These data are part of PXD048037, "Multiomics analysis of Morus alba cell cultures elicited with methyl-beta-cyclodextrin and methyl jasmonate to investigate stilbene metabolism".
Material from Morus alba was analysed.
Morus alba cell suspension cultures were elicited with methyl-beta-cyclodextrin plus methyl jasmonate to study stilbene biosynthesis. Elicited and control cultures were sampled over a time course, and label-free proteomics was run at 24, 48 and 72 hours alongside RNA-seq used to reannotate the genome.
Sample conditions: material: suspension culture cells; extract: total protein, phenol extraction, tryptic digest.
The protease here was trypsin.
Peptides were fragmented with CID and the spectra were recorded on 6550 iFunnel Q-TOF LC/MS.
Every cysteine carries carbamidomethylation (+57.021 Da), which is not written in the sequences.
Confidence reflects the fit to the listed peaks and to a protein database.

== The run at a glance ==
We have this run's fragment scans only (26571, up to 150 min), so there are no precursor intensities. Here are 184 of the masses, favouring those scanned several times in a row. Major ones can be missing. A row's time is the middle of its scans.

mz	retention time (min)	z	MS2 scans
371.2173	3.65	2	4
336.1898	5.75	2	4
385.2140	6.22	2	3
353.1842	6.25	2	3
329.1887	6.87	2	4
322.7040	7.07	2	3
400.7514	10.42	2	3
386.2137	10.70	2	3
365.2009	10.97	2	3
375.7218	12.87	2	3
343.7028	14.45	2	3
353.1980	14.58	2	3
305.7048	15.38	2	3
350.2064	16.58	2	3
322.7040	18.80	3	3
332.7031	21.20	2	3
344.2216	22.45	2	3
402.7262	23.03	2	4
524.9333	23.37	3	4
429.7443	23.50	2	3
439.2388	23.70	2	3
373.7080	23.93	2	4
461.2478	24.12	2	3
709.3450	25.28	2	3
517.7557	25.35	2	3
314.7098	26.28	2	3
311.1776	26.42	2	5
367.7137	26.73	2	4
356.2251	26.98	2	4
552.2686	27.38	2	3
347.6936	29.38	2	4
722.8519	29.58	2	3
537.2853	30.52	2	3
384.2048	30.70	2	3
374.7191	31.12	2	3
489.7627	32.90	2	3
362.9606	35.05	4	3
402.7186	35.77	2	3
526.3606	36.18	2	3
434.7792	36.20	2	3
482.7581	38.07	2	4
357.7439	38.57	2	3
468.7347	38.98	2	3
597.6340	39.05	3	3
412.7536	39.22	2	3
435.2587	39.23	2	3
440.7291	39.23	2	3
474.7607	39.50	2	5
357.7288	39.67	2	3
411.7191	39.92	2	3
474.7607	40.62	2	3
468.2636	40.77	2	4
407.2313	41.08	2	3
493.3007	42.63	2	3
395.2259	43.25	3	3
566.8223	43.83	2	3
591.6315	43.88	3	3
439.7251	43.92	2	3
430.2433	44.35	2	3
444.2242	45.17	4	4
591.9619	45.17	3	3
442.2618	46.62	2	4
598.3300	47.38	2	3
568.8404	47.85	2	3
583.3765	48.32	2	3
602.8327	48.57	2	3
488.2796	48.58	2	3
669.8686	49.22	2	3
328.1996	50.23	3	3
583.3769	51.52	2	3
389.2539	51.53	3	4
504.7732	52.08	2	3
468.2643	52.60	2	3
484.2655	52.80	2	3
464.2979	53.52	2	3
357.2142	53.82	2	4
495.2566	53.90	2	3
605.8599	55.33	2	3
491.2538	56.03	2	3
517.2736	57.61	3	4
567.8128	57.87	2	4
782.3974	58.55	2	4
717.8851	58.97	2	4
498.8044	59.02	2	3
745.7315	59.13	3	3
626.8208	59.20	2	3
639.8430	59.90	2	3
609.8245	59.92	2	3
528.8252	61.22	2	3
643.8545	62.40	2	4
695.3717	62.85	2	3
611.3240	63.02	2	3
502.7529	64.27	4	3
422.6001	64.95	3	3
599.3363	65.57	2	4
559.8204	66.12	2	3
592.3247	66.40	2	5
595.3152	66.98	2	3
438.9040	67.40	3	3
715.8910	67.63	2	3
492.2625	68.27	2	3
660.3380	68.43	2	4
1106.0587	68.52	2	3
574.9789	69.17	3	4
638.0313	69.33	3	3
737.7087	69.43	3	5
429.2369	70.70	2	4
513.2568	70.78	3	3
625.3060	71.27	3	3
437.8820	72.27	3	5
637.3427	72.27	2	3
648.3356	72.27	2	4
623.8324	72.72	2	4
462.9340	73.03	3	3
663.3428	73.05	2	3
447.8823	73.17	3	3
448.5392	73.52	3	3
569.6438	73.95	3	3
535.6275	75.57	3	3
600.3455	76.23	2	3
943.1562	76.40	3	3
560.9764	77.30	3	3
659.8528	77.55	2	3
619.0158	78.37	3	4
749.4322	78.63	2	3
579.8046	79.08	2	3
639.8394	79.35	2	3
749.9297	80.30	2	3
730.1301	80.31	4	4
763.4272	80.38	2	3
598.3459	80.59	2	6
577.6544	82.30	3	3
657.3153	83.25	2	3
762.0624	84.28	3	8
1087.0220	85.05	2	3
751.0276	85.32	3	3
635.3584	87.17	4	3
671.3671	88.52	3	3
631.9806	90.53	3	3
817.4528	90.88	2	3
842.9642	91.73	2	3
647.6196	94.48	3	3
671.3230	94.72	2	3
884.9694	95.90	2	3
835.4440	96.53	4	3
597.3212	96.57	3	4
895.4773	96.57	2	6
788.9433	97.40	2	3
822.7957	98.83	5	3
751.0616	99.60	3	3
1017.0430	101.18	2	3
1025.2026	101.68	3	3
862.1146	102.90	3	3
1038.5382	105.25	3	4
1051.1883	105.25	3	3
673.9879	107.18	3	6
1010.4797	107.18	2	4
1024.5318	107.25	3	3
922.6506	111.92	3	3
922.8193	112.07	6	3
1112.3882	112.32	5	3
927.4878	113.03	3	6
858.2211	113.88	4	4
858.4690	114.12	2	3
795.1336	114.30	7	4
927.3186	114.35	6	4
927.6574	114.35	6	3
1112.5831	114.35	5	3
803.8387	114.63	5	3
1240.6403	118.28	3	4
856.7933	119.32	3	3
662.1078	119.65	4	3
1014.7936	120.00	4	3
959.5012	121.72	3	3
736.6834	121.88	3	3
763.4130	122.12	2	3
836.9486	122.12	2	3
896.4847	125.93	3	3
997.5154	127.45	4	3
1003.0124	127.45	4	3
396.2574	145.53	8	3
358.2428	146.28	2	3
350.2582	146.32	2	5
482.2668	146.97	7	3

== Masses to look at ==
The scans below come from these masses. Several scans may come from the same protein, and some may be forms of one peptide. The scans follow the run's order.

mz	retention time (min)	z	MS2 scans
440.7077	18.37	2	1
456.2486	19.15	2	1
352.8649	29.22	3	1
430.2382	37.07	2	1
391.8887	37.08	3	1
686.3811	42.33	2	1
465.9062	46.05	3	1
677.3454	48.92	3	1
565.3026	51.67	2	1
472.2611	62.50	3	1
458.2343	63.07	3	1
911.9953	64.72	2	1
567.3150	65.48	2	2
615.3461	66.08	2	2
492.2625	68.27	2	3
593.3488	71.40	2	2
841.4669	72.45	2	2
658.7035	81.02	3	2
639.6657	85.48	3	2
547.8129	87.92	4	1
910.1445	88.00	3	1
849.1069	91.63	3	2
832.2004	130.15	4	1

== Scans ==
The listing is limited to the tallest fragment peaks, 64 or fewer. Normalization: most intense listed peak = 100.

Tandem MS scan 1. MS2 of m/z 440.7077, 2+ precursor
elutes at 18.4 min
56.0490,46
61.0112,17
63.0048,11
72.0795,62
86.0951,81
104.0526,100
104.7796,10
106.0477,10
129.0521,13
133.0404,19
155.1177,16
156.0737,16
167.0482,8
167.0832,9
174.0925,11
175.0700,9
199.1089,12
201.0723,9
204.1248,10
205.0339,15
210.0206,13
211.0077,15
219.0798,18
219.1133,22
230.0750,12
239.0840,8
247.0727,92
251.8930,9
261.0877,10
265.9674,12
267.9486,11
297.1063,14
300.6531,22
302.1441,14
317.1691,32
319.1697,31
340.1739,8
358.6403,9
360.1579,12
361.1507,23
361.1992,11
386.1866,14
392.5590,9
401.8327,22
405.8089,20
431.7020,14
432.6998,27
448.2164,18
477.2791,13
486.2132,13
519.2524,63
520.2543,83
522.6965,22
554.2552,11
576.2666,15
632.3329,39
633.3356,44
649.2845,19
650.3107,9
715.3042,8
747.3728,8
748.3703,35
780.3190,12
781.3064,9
Fragment annotation: nothing assigned
Putative IDs: no confident match

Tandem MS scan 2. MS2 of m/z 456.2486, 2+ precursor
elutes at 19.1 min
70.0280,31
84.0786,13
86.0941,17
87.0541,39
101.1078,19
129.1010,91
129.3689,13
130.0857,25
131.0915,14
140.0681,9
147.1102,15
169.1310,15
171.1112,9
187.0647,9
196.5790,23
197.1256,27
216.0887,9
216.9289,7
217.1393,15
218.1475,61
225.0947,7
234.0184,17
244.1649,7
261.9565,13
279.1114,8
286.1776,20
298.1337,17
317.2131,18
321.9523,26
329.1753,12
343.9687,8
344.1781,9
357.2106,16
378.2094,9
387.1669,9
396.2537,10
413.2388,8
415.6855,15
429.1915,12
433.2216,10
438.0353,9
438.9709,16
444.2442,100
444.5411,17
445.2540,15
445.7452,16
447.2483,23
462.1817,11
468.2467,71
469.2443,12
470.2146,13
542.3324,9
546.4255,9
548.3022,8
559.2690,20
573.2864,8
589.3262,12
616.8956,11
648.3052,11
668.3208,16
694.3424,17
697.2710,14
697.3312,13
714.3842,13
Fragment annotation: y1 = 147.1102; y2 = 218.1475; y4 = 444.2442; y5 = 559.2690; b4 = 468.2467; b6 = 694.3424; y1-H2O = 129.1010; y1-NH3 = 130.0857; a2 = 197.1256; precursor-H2O++ = 447.2483; int. IKD = 357.2106; immonium L/I = 86.0941; immonium K = 101.1078
Putative IDs:
  [-17.0265]-QIKDPEAK - fairly high, 95%

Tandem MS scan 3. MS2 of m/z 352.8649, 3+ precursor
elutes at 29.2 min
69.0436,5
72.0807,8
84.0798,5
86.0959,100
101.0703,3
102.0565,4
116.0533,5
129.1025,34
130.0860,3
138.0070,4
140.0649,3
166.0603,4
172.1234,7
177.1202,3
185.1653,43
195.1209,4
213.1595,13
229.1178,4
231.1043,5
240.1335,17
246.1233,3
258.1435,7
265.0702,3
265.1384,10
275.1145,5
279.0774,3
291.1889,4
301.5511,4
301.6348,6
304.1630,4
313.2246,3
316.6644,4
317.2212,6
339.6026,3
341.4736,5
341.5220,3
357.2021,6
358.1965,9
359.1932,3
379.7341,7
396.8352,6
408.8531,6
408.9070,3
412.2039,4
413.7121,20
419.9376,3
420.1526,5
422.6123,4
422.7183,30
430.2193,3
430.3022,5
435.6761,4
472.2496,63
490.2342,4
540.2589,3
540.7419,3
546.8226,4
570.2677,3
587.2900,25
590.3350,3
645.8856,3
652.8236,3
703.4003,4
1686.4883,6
Fragment annotation: y2 = 304.1630; y3 = 490.2342; y4 = 587.2900; y5++ = 358.1965; y6++ = 422.7183; y7++ = 472.2496; b2 = 213.1595; y4-NH3 = 570.2677; y6-H2O++ = 413.7121; a2 = 185.1653; int. VE = 229.1178; int. EK-H2O = 240.1335; int. EK = 258.1435; immonium V = 72.0807; immonium K-NH3 = 84.0798; immonium L/I = 86.0959
Putative IDs:
  IVEKPWER - high, 99%

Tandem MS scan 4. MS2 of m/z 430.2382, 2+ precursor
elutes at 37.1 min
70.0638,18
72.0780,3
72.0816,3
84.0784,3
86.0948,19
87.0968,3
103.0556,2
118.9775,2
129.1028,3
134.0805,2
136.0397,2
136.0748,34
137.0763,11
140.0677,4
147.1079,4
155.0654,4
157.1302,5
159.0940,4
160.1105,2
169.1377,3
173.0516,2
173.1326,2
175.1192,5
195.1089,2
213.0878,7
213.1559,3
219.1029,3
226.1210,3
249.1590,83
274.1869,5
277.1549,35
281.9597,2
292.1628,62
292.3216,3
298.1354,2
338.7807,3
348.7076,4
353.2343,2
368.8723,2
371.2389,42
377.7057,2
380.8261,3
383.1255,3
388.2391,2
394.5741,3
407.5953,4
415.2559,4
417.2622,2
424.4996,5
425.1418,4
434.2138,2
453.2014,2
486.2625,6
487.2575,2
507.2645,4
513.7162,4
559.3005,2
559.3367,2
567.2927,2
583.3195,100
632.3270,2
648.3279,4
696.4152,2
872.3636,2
Fragment annotation: y1 = 175.1192; y2 = 274.1869; y3 = 371.2389; y4 = 486.2625; y5 = 583.3195; y5++ = 292.1628; y6++ = 348.7076; b2 = 277.1549; a2 = 249.1590; int. PD = 213.0878; immonium P = 70.0638; immonium V = 72.0816; immonium L/I = 86.0948; immonium Y = 136.0748; immonium L/I 13C = 87.0968
Putative IDs:
  YIPDPVR - high, 99%

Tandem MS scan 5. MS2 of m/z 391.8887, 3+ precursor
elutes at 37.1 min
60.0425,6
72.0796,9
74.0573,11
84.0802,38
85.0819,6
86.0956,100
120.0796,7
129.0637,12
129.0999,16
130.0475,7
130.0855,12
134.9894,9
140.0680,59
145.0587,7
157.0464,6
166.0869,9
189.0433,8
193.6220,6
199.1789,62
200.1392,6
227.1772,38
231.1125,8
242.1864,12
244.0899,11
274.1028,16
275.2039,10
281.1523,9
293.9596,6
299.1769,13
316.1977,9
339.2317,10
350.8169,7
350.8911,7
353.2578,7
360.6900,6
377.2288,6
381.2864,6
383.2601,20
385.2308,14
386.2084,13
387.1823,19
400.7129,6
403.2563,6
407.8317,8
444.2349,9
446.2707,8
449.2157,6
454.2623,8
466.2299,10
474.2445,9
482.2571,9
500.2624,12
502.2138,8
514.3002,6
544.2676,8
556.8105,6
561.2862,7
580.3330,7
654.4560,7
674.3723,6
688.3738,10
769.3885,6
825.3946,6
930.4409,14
Fragment annotation: y3 = 446.2707; y4++ = 281.1523; y5 = 674.3723; y8++ = 474.2445; b2 = 227.1772; b5 = 500.2624; y1-NH3 = 130.0855; y4-NH3 = 544.2676; y8-NH3 = 930.4409; b5-H2O = 482.2571; a2 = 199.1789; precursor-NH3+++ = 386.2084; int. SGE = 274.1028; immonium K-NH3 = 84.0802; immonium L/I = 86.0956; immonium K-NH3 13C = 85.0819
Putative IDs:
  LISGELDQK[+43.0058]K - very low, 35%

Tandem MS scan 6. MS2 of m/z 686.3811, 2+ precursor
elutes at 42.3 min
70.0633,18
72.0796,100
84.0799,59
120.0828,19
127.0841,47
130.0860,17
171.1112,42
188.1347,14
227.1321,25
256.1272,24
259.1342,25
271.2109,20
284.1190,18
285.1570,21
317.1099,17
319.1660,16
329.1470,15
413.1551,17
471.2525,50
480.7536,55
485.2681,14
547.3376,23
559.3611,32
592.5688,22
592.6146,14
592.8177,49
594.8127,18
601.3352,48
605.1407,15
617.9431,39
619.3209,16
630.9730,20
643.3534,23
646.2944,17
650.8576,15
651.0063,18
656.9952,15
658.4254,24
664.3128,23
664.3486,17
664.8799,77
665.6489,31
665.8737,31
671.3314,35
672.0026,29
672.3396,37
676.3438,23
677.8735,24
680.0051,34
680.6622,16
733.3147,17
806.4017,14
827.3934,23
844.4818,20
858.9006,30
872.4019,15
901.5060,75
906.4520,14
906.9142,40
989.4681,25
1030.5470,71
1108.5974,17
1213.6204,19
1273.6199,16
Fragment annotation: y5 = 559.3611; y6 = 658.4254; y8 = 844.4818; y9 = 901.5060; y10 = 1030.5470; y11++ = 601.3352; y12++ = 650.8576; b2 = 171.1112; b4 = 471.2525; y11-NH3++ = 592.8177; b11-H2O = 1108.5974; precursor-NH3++ = 677.8735; immonium V = 72.0796
Putative IDs:
  AVK[+43.0058]EGGEVVTIAR - fairly high, 90%

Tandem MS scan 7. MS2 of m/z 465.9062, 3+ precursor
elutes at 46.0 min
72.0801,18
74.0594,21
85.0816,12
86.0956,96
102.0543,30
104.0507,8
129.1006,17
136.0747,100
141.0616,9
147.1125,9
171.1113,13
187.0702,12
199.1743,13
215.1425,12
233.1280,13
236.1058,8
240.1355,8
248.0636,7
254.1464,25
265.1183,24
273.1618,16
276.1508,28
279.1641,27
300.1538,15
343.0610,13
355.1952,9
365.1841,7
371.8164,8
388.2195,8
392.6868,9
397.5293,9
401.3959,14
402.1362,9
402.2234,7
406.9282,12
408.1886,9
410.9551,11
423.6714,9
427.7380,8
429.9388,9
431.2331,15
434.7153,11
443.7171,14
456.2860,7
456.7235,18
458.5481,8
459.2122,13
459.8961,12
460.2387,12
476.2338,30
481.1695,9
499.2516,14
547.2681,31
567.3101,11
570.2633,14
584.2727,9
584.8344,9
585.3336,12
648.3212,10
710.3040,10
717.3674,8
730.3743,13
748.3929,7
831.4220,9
Fragment annotation: y1 = 147.1125; y1++ = 74.0594; y2 = 276.1508; y4 = 476.2338; y5 = 547.2681; y6 = 648.3212; b2 = 171.1113; b5 = 456.2860; b6 = 585.3336; b7 = 748.3929; y1-H2O = 129.1006; y4-NH3 = 459.2122; b3-H2O = 254.1464; b6-H2O = 567.3101; b7-H2O = 730.3743; b8-H2O = 831.4220; precursor-H2O+++ = 459.8961; int. YT = 265.1183; immonium L/I = 86.0956; immonium E = 102.0543; immonium Y = 136.0747
Putative IDs:
  IGTLAEYTAAEEK - high, 99%

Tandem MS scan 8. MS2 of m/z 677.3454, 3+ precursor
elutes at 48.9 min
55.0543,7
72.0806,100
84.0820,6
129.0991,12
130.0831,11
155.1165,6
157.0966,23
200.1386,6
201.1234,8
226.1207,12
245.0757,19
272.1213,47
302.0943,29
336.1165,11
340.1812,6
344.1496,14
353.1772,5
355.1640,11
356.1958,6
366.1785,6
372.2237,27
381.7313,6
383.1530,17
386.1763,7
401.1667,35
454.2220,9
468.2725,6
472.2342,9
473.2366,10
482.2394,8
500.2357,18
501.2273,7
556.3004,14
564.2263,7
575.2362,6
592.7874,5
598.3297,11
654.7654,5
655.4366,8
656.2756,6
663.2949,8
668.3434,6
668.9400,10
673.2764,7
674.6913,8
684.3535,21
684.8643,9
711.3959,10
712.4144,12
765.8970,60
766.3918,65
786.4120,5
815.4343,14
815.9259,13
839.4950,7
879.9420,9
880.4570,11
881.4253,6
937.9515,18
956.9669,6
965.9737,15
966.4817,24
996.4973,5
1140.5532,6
Fragment annotation: y3 = 372.2237; y6 = 711.3959; y7 = 839.4950; y10++ = 598.3297; y12++ = 684.3535; y13++ = 765.8970; y14++ = 815.4343; y15++ = 879.9420; y17++ = 965.9737; b2 = 157.0966; b3 = 272.1213; b4 = 401.1667; b5 = 500.2357; b6 = 663.2949; y17-H2O++ = 956.9669; b4-H2O = 383.1530; int. DE = 245.0757; int. YGD = 336.1165; immonium V = 72.0806; y13++ 13C = 766.3918; y17++ 13C = 966.4817
Putative IDs:
  VGDEVYGDINEKPLEPQK - high, 99%

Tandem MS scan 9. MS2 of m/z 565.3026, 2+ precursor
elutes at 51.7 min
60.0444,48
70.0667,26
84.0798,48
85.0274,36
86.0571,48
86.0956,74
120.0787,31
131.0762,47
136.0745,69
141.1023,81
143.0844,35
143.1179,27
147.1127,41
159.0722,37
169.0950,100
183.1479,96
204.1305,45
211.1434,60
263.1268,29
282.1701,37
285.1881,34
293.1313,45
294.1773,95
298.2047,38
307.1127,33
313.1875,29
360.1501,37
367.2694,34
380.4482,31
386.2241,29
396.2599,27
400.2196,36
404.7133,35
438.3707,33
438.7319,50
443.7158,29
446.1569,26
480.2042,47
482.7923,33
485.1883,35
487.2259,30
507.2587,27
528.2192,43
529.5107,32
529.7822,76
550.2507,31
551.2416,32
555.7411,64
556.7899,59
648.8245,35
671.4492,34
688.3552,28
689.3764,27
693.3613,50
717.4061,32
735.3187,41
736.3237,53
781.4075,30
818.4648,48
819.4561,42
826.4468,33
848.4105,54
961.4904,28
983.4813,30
Fragment annotation: y1 = 147.1127; y2 = 294.1773; y6 = 735.3187; y7 = 848.4105; y8 = 961.4904; y9++ = 529.7822; b2 = 169.0950; b9 = 983.4813; a2 = 141.1023; precursor-NH3++ = 556.7899; int. PDF = 360.1501; immonium P = 70.0667; immonium K-NH3 = 84.0798; immonium L/I = 86.0956; immonium F = 120.0787
Putative IDs:
  APLIDNPDFK - high, 99%

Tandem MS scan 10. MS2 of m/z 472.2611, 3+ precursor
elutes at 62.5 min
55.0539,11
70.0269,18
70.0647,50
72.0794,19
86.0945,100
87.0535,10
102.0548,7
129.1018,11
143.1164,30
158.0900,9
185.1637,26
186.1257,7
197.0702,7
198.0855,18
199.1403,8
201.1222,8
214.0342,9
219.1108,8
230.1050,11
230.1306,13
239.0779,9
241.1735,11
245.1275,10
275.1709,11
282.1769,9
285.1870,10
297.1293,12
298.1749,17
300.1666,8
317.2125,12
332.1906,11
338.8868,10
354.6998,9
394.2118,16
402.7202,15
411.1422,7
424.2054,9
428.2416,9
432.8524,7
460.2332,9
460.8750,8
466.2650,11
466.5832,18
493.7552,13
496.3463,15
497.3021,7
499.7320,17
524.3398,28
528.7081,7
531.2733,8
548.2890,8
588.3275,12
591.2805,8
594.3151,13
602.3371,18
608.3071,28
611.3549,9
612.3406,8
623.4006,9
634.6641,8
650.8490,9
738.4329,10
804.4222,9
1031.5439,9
Fragment annotation: nothing assigned
Putative IDs: unassigned

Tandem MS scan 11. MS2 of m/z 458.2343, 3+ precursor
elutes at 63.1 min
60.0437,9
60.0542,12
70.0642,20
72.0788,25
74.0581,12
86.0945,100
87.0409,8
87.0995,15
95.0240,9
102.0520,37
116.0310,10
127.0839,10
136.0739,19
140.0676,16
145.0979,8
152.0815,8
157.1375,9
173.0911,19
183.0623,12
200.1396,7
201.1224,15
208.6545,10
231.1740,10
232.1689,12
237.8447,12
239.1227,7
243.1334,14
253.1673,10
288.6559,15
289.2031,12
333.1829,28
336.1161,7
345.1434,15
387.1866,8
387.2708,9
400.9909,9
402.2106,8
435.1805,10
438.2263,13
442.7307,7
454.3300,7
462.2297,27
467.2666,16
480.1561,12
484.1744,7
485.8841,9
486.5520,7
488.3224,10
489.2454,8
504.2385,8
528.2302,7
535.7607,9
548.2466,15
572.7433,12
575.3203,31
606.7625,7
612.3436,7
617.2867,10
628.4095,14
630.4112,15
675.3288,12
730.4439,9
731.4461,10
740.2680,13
Fragment annotation: y3 = 333.1829; y4 = 462.2297; y5 = 575.3203; b2 = 201.1224; b6-H2O = 617.2867; immonium S = 60.0437; immonium V = 72.0788; immonium L/I = 86.0945; immonium Y = 136.0739; immonium L/I 13C = 87.0995
Putative IDs:
  TVEAFSYLETGR - fairly high, 90%

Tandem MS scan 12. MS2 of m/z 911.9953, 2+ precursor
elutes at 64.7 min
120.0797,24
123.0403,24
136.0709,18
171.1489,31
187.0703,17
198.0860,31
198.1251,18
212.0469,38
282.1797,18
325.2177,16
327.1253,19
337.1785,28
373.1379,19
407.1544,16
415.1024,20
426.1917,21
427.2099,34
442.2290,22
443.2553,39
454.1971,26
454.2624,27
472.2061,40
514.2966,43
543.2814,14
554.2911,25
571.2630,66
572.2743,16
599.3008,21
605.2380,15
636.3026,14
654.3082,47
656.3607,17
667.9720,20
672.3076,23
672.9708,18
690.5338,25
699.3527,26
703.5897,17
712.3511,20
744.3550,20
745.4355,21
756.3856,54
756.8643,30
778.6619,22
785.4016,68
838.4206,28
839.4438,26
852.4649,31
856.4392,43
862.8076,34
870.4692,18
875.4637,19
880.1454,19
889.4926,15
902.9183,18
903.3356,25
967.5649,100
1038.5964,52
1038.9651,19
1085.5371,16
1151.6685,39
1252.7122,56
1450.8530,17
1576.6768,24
Fragment annotation: y4 = 443.2553; y5 = 514.2966; y10 = 967.5649; y11 = 1038.5964; y12 = 1151.6685; y13 = 1252.7122; y15 = 1450.8530; b2 = 187.0703; b4 = 373.1379; b5 = 472.2061; b6 = 571.2630; b7 = 672.3076; b8 = 785.4016; b9 = 856.4392; b5-H2O = 454.1971; b7-H2O = 654.3082; b9-H2O = 838.4206; int. IAP = 282.1797; int. PVASV = 454.2624
Putative IDs:
  EGGEVVTIAPVASVAPQAK - high, 98%

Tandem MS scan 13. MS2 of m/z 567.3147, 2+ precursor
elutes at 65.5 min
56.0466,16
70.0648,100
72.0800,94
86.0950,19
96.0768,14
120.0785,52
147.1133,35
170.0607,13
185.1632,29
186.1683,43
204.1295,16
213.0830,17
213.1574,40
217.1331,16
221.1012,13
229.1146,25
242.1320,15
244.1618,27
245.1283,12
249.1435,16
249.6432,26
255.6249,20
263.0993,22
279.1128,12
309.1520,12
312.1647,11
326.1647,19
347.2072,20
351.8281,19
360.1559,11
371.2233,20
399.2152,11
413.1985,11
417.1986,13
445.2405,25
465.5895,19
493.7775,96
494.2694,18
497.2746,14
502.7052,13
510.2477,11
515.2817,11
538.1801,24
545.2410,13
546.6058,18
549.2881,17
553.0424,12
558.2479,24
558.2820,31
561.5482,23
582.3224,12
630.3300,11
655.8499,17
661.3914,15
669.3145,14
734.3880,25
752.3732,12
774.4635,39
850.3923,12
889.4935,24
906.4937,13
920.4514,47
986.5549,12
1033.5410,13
Fragment annotation: y1 = 147.1133; y6 = 661.3914; y7 = 774.4635; y8 = 889.4935; y9 = 986.5549; y9++ = 493.7775; b2 = 245.1283; b3 = 360.1559; y3-NH3 = 371.2233; a2 = 217.1331; immonium P = 70.0648; immonium V = 72.0800; immonium L/I = 86.0950; immonium F = 120.0785
Putative IDs:
  FPDISSVQLK - fairly high, 95%

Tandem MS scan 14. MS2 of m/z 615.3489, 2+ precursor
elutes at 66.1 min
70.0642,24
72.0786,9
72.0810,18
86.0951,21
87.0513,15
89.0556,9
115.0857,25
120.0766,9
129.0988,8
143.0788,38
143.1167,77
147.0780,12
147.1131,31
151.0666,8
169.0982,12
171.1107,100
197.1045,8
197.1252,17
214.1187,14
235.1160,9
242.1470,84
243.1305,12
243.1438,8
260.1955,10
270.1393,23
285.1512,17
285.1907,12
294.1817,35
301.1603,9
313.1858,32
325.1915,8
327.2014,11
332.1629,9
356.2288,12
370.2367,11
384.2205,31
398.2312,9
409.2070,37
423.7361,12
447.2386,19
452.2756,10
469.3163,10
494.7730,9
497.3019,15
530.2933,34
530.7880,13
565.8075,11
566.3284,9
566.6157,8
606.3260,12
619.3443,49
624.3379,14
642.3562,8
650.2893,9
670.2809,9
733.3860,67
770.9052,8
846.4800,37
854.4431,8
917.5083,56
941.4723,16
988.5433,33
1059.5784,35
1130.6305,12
Fragment annotation: y1 = 147.1131; y2 = 294.1817; y3 = 409.2070; y5 = 619.3443; y6 = 733.3860; y7 = 846.4800; y7++ = 423.7361; y8 = 917.5083; y9 = 988.5433; y9++ = 494.7730; y10 = 1059.5784; y10++ = 530.2933; y11 = 1130.6305; y11++ = 565.8075; b2 = 171.1107; b3 = 242.1470; b4 = 313.1858; b5 = 384.2205; b6 = 497.3019; a2 = 143.1167; a4 = 285.1907; a5 = 356.2288; int. AAA = 214.1187; int. AAAL = 327.2014; immonium P = 70.0642; immonium V = 72.0810; immonium L/I = 86.0951
Putative IDs:
  VAAAALNPIDFK - high, 99%

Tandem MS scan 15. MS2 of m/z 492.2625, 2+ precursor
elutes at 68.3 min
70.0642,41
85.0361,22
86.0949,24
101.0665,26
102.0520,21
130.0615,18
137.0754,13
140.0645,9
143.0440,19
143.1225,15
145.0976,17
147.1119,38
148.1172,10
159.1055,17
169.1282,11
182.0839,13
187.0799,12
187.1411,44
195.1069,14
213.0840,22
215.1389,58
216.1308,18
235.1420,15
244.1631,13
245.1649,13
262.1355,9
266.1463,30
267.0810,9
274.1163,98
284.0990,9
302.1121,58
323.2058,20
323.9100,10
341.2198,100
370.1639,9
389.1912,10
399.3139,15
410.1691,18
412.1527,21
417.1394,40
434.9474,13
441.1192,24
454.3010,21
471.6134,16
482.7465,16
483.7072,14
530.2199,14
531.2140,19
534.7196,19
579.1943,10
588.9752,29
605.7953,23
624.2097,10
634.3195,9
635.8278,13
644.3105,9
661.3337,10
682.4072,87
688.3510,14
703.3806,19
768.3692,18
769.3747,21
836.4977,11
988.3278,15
Fragment annotation: y1 = 147.1119; y2 = 244.1631; y3 = 341.2198; y4 = 454.3010; y6 = 682.4072; b2 = 302.1121; b3 = 417.1394; b4 = 530.2199; y3-H2O = 323.2058; b2-H2O = 284.0990; a2 = 274.1163; immonium P = 70.0642; immonium L/I = 86.0949; y1 13C = 148.1172
Putative IDs:
  DWDLLPPK - high, 99%

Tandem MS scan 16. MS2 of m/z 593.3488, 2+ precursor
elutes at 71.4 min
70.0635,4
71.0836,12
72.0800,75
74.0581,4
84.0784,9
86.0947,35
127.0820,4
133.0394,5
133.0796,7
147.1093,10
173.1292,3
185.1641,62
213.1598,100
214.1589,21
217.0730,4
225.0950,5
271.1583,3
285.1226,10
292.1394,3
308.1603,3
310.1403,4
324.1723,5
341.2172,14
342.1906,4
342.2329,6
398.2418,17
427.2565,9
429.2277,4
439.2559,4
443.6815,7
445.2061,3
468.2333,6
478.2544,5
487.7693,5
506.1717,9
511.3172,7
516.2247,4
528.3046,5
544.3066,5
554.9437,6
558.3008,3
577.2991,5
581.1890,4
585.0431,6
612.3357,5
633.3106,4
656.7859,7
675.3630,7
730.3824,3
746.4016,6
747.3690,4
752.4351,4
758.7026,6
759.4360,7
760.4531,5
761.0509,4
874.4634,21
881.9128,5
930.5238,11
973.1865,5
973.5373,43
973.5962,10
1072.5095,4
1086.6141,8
Fragment annotation: y3 = 341.2172; y4 = 398.2418; y5 = 511.3172; y7 = 759.4360; y8 = 874.4634; y9 = 973.5373; y10 = 1086.6141; b2 = 213.1598; b4 = 427.2565; b5 = 528.3046; b6 = 675.3630; y8-NH3++ = 429.2277; a2 = 185.1641; immonium P = 70.0635; immonium V = 72.0800; immonium L/I = 86.0947
Putative IDs:
  VLVDTFLGPPK - high, 99%

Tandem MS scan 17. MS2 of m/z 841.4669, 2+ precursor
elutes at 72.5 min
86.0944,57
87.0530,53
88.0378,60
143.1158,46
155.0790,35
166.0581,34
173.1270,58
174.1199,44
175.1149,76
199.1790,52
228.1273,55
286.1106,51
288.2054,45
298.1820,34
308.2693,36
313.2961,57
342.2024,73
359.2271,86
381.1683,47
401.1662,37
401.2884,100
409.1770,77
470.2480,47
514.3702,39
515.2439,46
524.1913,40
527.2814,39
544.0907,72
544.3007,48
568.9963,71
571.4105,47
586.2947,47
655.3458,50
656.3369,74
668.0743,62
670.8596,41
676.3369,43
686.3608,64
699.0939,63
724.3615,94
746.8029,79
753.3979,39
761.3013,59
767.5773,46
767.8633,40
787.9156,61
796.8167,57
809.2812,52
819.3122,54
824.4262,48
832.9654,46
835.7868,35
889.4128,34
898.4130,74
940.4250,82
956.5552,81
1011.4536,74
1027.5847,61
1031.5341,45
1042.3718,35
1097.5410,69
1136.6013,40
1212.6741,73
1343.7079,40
Fragment annotation: y2 = 288.2054; y3 = 401.2884; y4 = 514.3702; y9 = 956.5552; y10 = 1027.5847; y12 = 1212.6741; y13++ = 670.8596; b3 = 342.2024; b5 = 527.2814; b6 = 655.3458; b9 = 898.4130; a2 = 199.1790; precursor-NH3++ = 832.9654; immonium L/I = 86.0944
Putative IDs:
  ILDQGQAGDNVGLLLR - high, 98%

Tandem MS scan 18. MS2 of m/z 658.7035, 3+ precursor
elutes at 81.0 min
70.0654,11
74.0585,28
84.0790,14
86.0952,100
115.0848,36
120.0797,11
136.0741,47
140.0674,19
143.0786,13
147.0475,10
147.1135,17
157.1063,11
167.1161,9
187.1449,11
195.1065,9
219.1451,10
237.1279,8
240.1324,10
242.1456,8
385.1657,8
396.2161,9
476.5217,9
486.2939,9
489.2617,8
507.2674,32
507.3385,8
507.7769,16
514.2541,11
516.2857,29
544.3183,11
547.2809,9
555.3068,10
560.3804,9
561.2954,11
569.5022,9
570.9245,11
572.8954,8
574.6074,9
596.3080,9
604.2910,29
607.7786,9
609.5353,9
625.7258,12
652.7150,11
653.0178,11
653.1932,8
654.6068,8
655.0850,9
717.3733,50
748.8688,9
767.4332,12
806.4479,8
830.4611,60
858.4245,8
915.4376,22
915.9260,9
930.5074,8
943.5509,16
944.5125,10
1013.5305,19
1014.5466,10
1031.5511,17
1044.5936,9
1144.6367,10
Fragment annotation: y1 = 147.1135; y4 = 489.2617; y5 = 604.2910; y6 = 717.3733; y7 = 830.4611; y8 = 943.5509; y9 = 1044.5936; b7 = 767.4332; b8 = 930.5074; b9 = 1031.5511; b9++ = 516.2857; b10 = 1144.6367; b9-H2O = 1013.5305; b9-H2O++ = 507.2674; precursor-NH3+++ = 653.0178; immonium P = 70.0654; immonium T = 74.0585; immonium L/I = 86.0952; immonium Y = 136.0741
Putative IDs:
  ILRPDATYTILIDNVEK - high, 99%

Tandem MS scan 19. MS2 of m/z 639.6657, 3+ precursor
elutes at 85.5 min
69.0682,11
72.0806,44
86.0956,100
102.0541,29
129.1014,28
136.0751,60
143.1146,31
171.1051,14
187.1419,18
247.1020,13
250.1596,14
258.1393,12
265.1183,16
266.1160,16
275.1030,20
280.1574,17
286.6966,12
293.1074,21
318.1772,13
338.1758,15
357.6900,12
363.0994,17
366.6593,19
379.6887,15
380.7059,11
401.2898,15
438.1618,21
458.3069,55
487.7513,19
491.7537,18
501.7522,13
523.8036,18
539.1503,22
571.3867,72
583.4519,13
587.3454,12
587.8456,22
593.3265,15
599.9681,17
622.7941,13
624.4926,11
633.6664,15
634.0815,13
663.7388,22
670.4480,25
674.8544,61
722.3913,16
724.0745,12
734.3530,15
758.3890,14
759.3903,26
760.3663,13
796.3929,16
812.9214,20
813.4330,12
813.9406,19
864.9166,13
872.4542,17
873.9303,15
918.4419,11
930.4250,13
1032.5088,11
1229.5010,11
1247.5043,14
Fragment annotation: y6 = 758.3890; y14++ = 873.9303; b8 = 918.4419; y8-NH3++ = 491.7537; precursor-H2O+++ = 633.6664; immonium V = 72.0806; immonium L/I = 86.0956; immonium E = 102.0541
Putative IDs:
  GLVEKDFEQIGEFLHR - low, 60%

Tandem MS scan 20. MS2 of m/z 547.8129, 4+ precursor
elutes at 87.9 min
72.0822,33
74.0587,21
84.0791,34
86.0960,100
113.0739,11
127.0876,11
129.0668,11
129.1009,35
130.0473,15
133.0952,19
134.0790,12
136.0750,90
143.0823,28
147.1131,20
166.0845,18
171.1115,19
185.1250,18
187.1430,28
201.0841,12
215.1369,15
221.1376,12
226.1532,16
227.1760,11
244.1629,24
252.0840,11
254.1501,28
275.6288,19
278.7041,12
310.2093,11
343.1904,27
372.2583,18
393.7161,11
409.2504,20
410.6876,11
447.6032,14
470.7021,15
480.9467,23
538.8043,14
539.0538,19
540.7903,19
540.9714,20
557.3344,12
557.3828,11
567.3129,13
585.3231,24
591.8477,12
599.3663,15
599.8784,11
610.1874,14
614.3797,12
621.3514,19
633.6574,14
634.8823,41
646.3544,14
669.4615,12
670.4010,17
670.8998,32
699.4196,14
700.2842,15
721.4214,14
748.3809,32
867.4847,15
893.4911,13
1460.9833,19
Compared with scan 7, this peptide measures about 792.53 Da heavier. The peaks in common include scan 7's b2, b6, b7, y1 and y1++.
Fragment annotation: y1 = 147.1131; y1++ = 74.0587; y2 = 244.1629; y3 = 372.2583; y6 = 669.4615; y10++ = 599.3663; y11++ = 634.8823; y12++ = 670.4010; y13+++ = 480.9467; b2 = 171.1115; b6 = 585.3231; b7 = 748.3809; y1-H2O = 129.1009; y2-H2O = 226.1532; y16-H2O++ = 893.4911; b3-H2O = 254.1501; b6-H2O = 567.3129; int. AA = 143.0823; int. TL-CO = 187.1430; int. AE = 201.0841; int. TL = 215.1369; immonium V = 72.0822; immonium K-NH3 = 84.0791; immonium L/I = 86.0960; immonium Y = 136.0750
Putative IDs:
  IGTLAEYTAAEEK[+43.0058]VLALKPK - fairly high, 85%

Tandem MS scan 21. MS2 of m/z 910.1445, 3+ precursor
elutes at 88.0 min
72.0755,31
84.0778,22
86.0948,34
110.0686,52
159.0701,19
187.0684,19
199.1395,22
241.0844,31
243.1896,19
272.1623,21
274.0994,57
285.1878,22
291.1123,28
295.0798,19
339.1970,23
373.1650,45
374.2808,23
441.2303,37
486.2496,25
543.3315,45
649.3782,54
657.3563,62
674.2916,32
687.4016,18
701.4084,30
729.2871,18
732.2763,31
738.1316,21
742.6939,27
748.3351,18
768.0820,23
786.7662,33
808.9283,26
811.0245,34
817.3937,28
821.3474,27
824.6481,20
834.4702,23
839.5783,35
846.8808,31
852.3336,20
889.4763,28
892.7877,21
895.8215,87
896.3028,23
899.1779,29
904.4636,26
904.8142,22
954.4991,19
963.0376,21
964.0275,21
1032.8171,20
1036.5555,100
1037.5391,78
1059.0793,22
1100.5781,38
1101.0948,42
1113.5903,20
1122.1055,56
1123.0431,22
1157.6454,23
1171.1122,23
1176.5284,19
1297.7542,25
Fragment annotation: y9++ = 543.3315; y11 = 1297.7542; y11++ = 649.3782; y18++ = 1036.5555; y19++ = 1122.1055; b3 = 274.0994; b4 = 373.1650; b5 = 486.2496; b6 = 657.3563; y16-H2O++ = 889.4763; y17-NH3++ = 954.4991; y19-NH3++ = 1113.5903; precursor-NH3+++ = 904.4636; immonium L/I = 86.0948
Putative IDs:
  SGEVLK[+43.0058]FEENVGVPDLKEDQVLIK - low, 40%

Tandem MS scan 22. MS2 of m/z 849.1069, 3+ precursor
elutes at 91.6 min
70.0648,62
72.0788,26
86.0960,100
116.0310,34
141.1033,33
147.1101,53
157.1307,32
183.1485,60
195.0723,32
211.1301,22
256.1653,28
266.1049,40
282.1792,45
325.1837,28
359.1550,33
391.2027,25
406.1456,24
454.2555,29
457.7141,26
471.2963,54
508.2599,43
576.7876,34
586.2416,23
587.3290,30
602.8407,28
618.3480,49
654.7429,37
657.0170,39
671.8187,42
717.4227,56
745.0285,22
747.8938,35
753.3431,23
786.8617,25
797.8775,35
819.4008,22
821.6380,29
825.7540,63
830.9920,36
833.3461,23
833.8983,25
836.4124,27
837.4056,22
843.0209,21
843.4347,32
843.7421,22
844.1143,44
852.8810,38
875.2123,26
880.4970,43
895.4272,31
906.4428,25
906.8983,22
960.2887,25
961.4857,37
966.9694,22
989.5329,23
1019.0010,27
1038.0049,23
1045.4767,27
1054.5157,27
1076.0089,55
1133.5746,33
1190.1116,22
Fragment annotation: y1 = 147.1101; y4 = 471.2963; y6 = 717.4227; y7 = 880.4970; y10++ = 602.8407; y16++ = 961.4857; y18++ = 1076.0089; b3 = 282.1792; b8 = 836.4124; b18++ = 1038.0049; b8-NH3 = 819.4008; b16-NH3++ = 906.4428; a2 = 141.1033; precursor-NH3+++ = 843.4347; int. PNL = 325.1837; int. KDD = 359.1550; immonium P = 70.0648; immonium V = 72.0788; immonium L/I = 86.0960
Putative IDs:
  APLIDNPDFKDDPNLYVFPNLK - fairly high, 90%

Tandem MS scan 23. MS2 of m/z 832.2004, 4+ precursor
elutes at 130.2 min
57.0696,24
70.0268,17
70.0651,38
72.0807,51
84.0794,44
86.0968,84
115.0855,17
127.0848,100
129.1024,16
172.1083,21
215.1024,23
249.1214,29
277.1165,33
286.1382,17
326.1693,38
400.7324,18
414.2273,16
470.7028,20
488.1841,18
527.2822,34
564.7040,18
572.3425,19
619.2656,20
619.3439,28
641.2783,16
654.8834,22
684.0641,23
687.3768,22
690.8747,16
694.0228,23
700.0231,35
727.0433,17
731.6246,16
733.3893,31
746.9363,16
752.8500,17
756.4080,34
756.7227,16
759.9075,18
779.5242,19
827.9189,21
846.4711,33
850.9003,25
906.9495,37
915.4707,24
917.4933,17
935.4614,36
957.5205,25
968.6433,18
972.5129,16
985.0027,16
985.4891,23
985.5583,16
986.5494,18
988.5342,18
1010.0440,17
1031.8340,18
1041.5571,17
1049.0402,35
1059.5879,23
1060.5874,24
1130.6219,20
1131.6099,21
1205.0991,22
Fragment annotation: y5 = 619.3439; y6 = 733.3893; y7 = 846.4711; y8 = 917.4933; y9 = 988.5342; y10 = 1059.5879; y11 = 1130.6219; b2 = 277.1165; b5 = 619.2656; b16++ = 906.9495; b18++ = 1049.0402; b20+++ = 756.4080; y1-H2O = 129.1024; y10-H2O = 1041.5571; a2 = 249.1214; int. PDL = 326.1693; immonium P = 70.0651; immonium V = 72.0807; immonium K-NH3 = 84.0794; immonium L/I = 86.0968; y10 13C = 1060.5874
Putative IDs:
  FEENVGVPDLKEDQVLIK[+43.0058]VAAAALNPIDFK - very low, 35%

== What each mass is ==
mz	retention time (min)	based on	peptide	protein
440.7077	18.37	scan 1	unassigned	-
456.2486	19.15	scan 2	[-17.0265]-QIKDPEAK	Calreticulin (W9RAX3)
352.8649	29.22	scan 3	IVEKPWER	Uricase (W9QVV0)
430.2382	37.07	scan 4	YIPDPVR	Elongation factor Tu (W9QVI5)
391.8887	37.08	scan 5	LISGELDQK[+43.0058]K (only a guess)	Calreticulin (W9RAX3), if the peptide is right
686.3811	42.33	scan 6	AVK[+43.0058]EGGEVVTIAR	Quinone oxidoreductase-like protein (W9SPT9)
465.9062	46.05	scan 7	IGTLAEYTAAEEK	Quinone oxidoreductase-like protein (W9SPT9)
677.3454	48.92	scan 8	VGDEVYGDINEKPLEPQK	Quinone oxidoreductase-like protein (W9SPT9)
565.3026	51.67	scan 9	APLIDNPDFK	Calreticulin (W9RAX3)
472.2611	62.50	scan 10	unassigned	-
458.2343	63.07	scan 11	TVEAFSYLETGR	Quinone oxidoreductase-like protein (W9SPT9)
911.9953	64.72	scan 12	EGGEVVTIAPVASVAPQAK	a variant or close relative of Quinone oxidoreductase-like protein (W9SPT9)
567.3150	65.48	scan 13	FPDISSVQLK	Uricase (W9QVV0)
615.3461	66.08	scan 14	VAAAALNPIDFK	Quinone oxidoreductase-like protein (W9SPT9)
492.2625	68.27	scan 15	DWDLLPPK	Calreticulin (W9RAX3)
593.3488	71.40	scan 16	VLVDTFLGPPK	Uricase (W9QVV0)
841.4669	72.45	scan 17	ILDQGQAGDNVGLLLR	Elongation factor Tu (W9QVI5)
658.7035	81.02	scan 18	ILRPDATYTILIDNVEK	Calreticulin (W9RAX3)
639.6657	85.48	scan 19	GLVEKDFEQIGEFLHR (uncertain)	Serine hydroxymethyltransferase (W9RUJ2), if the peptide is right
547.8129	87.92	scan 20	IGTLAEYTAAEEK[+43.0058]VLALKPK	a variant or close relative of Quinone oxidoreductase-like protein (W9SPT9)
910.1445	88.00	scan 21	SGEVLK[+43.0058]FEENVGVPDLKEDQVLIK (only a guess)	Quinone oxidoreductase-like protein (W9SPT9), if the peptide is right
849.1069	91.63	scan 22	APLIDNPDFKDDPNLYVFPNLK	Calreticulin (W9RAX3)
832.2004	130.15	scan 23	FEENVGVPDLKEDQVLIK[+43.0058]VAAAALNPIDFK (only a guess)	Quinone oxidoreductase-like protein (W9SPT9), if the peptide is right

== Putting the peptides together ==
- Scans 2, 9, 15, 18 and 22: 5 peptides of Calreticulin (L484_004111, W9RAX3, Morus notabilis). These scans cover residues 181-197, 205-220 and 304-325 of its 438 residues. Scan 5 may belong here too.
- Scans 3, 13 and 16: 3 peptides of Uricase (L484_012597, W9QVV0, Morus notabilis). These scans cover residues 107-114, 218-228 and 251-260 of its 307 residues.
- Scans 4 and 17: 2 peptides of Elongation factor Tu (L484_025018, W9QVI5, Morus notabilis). These scans cover residues 277-283 and 344-359 of its 473 residues.
- Scans 6, 7, 8, 11, 12, 14 and 20: 7 peptides of Quinone oxidoreductase-like protein (L484_020498, W9SPT9, Morus notabilis) or of its close relatives. Scans 21 and 23 may belong here too.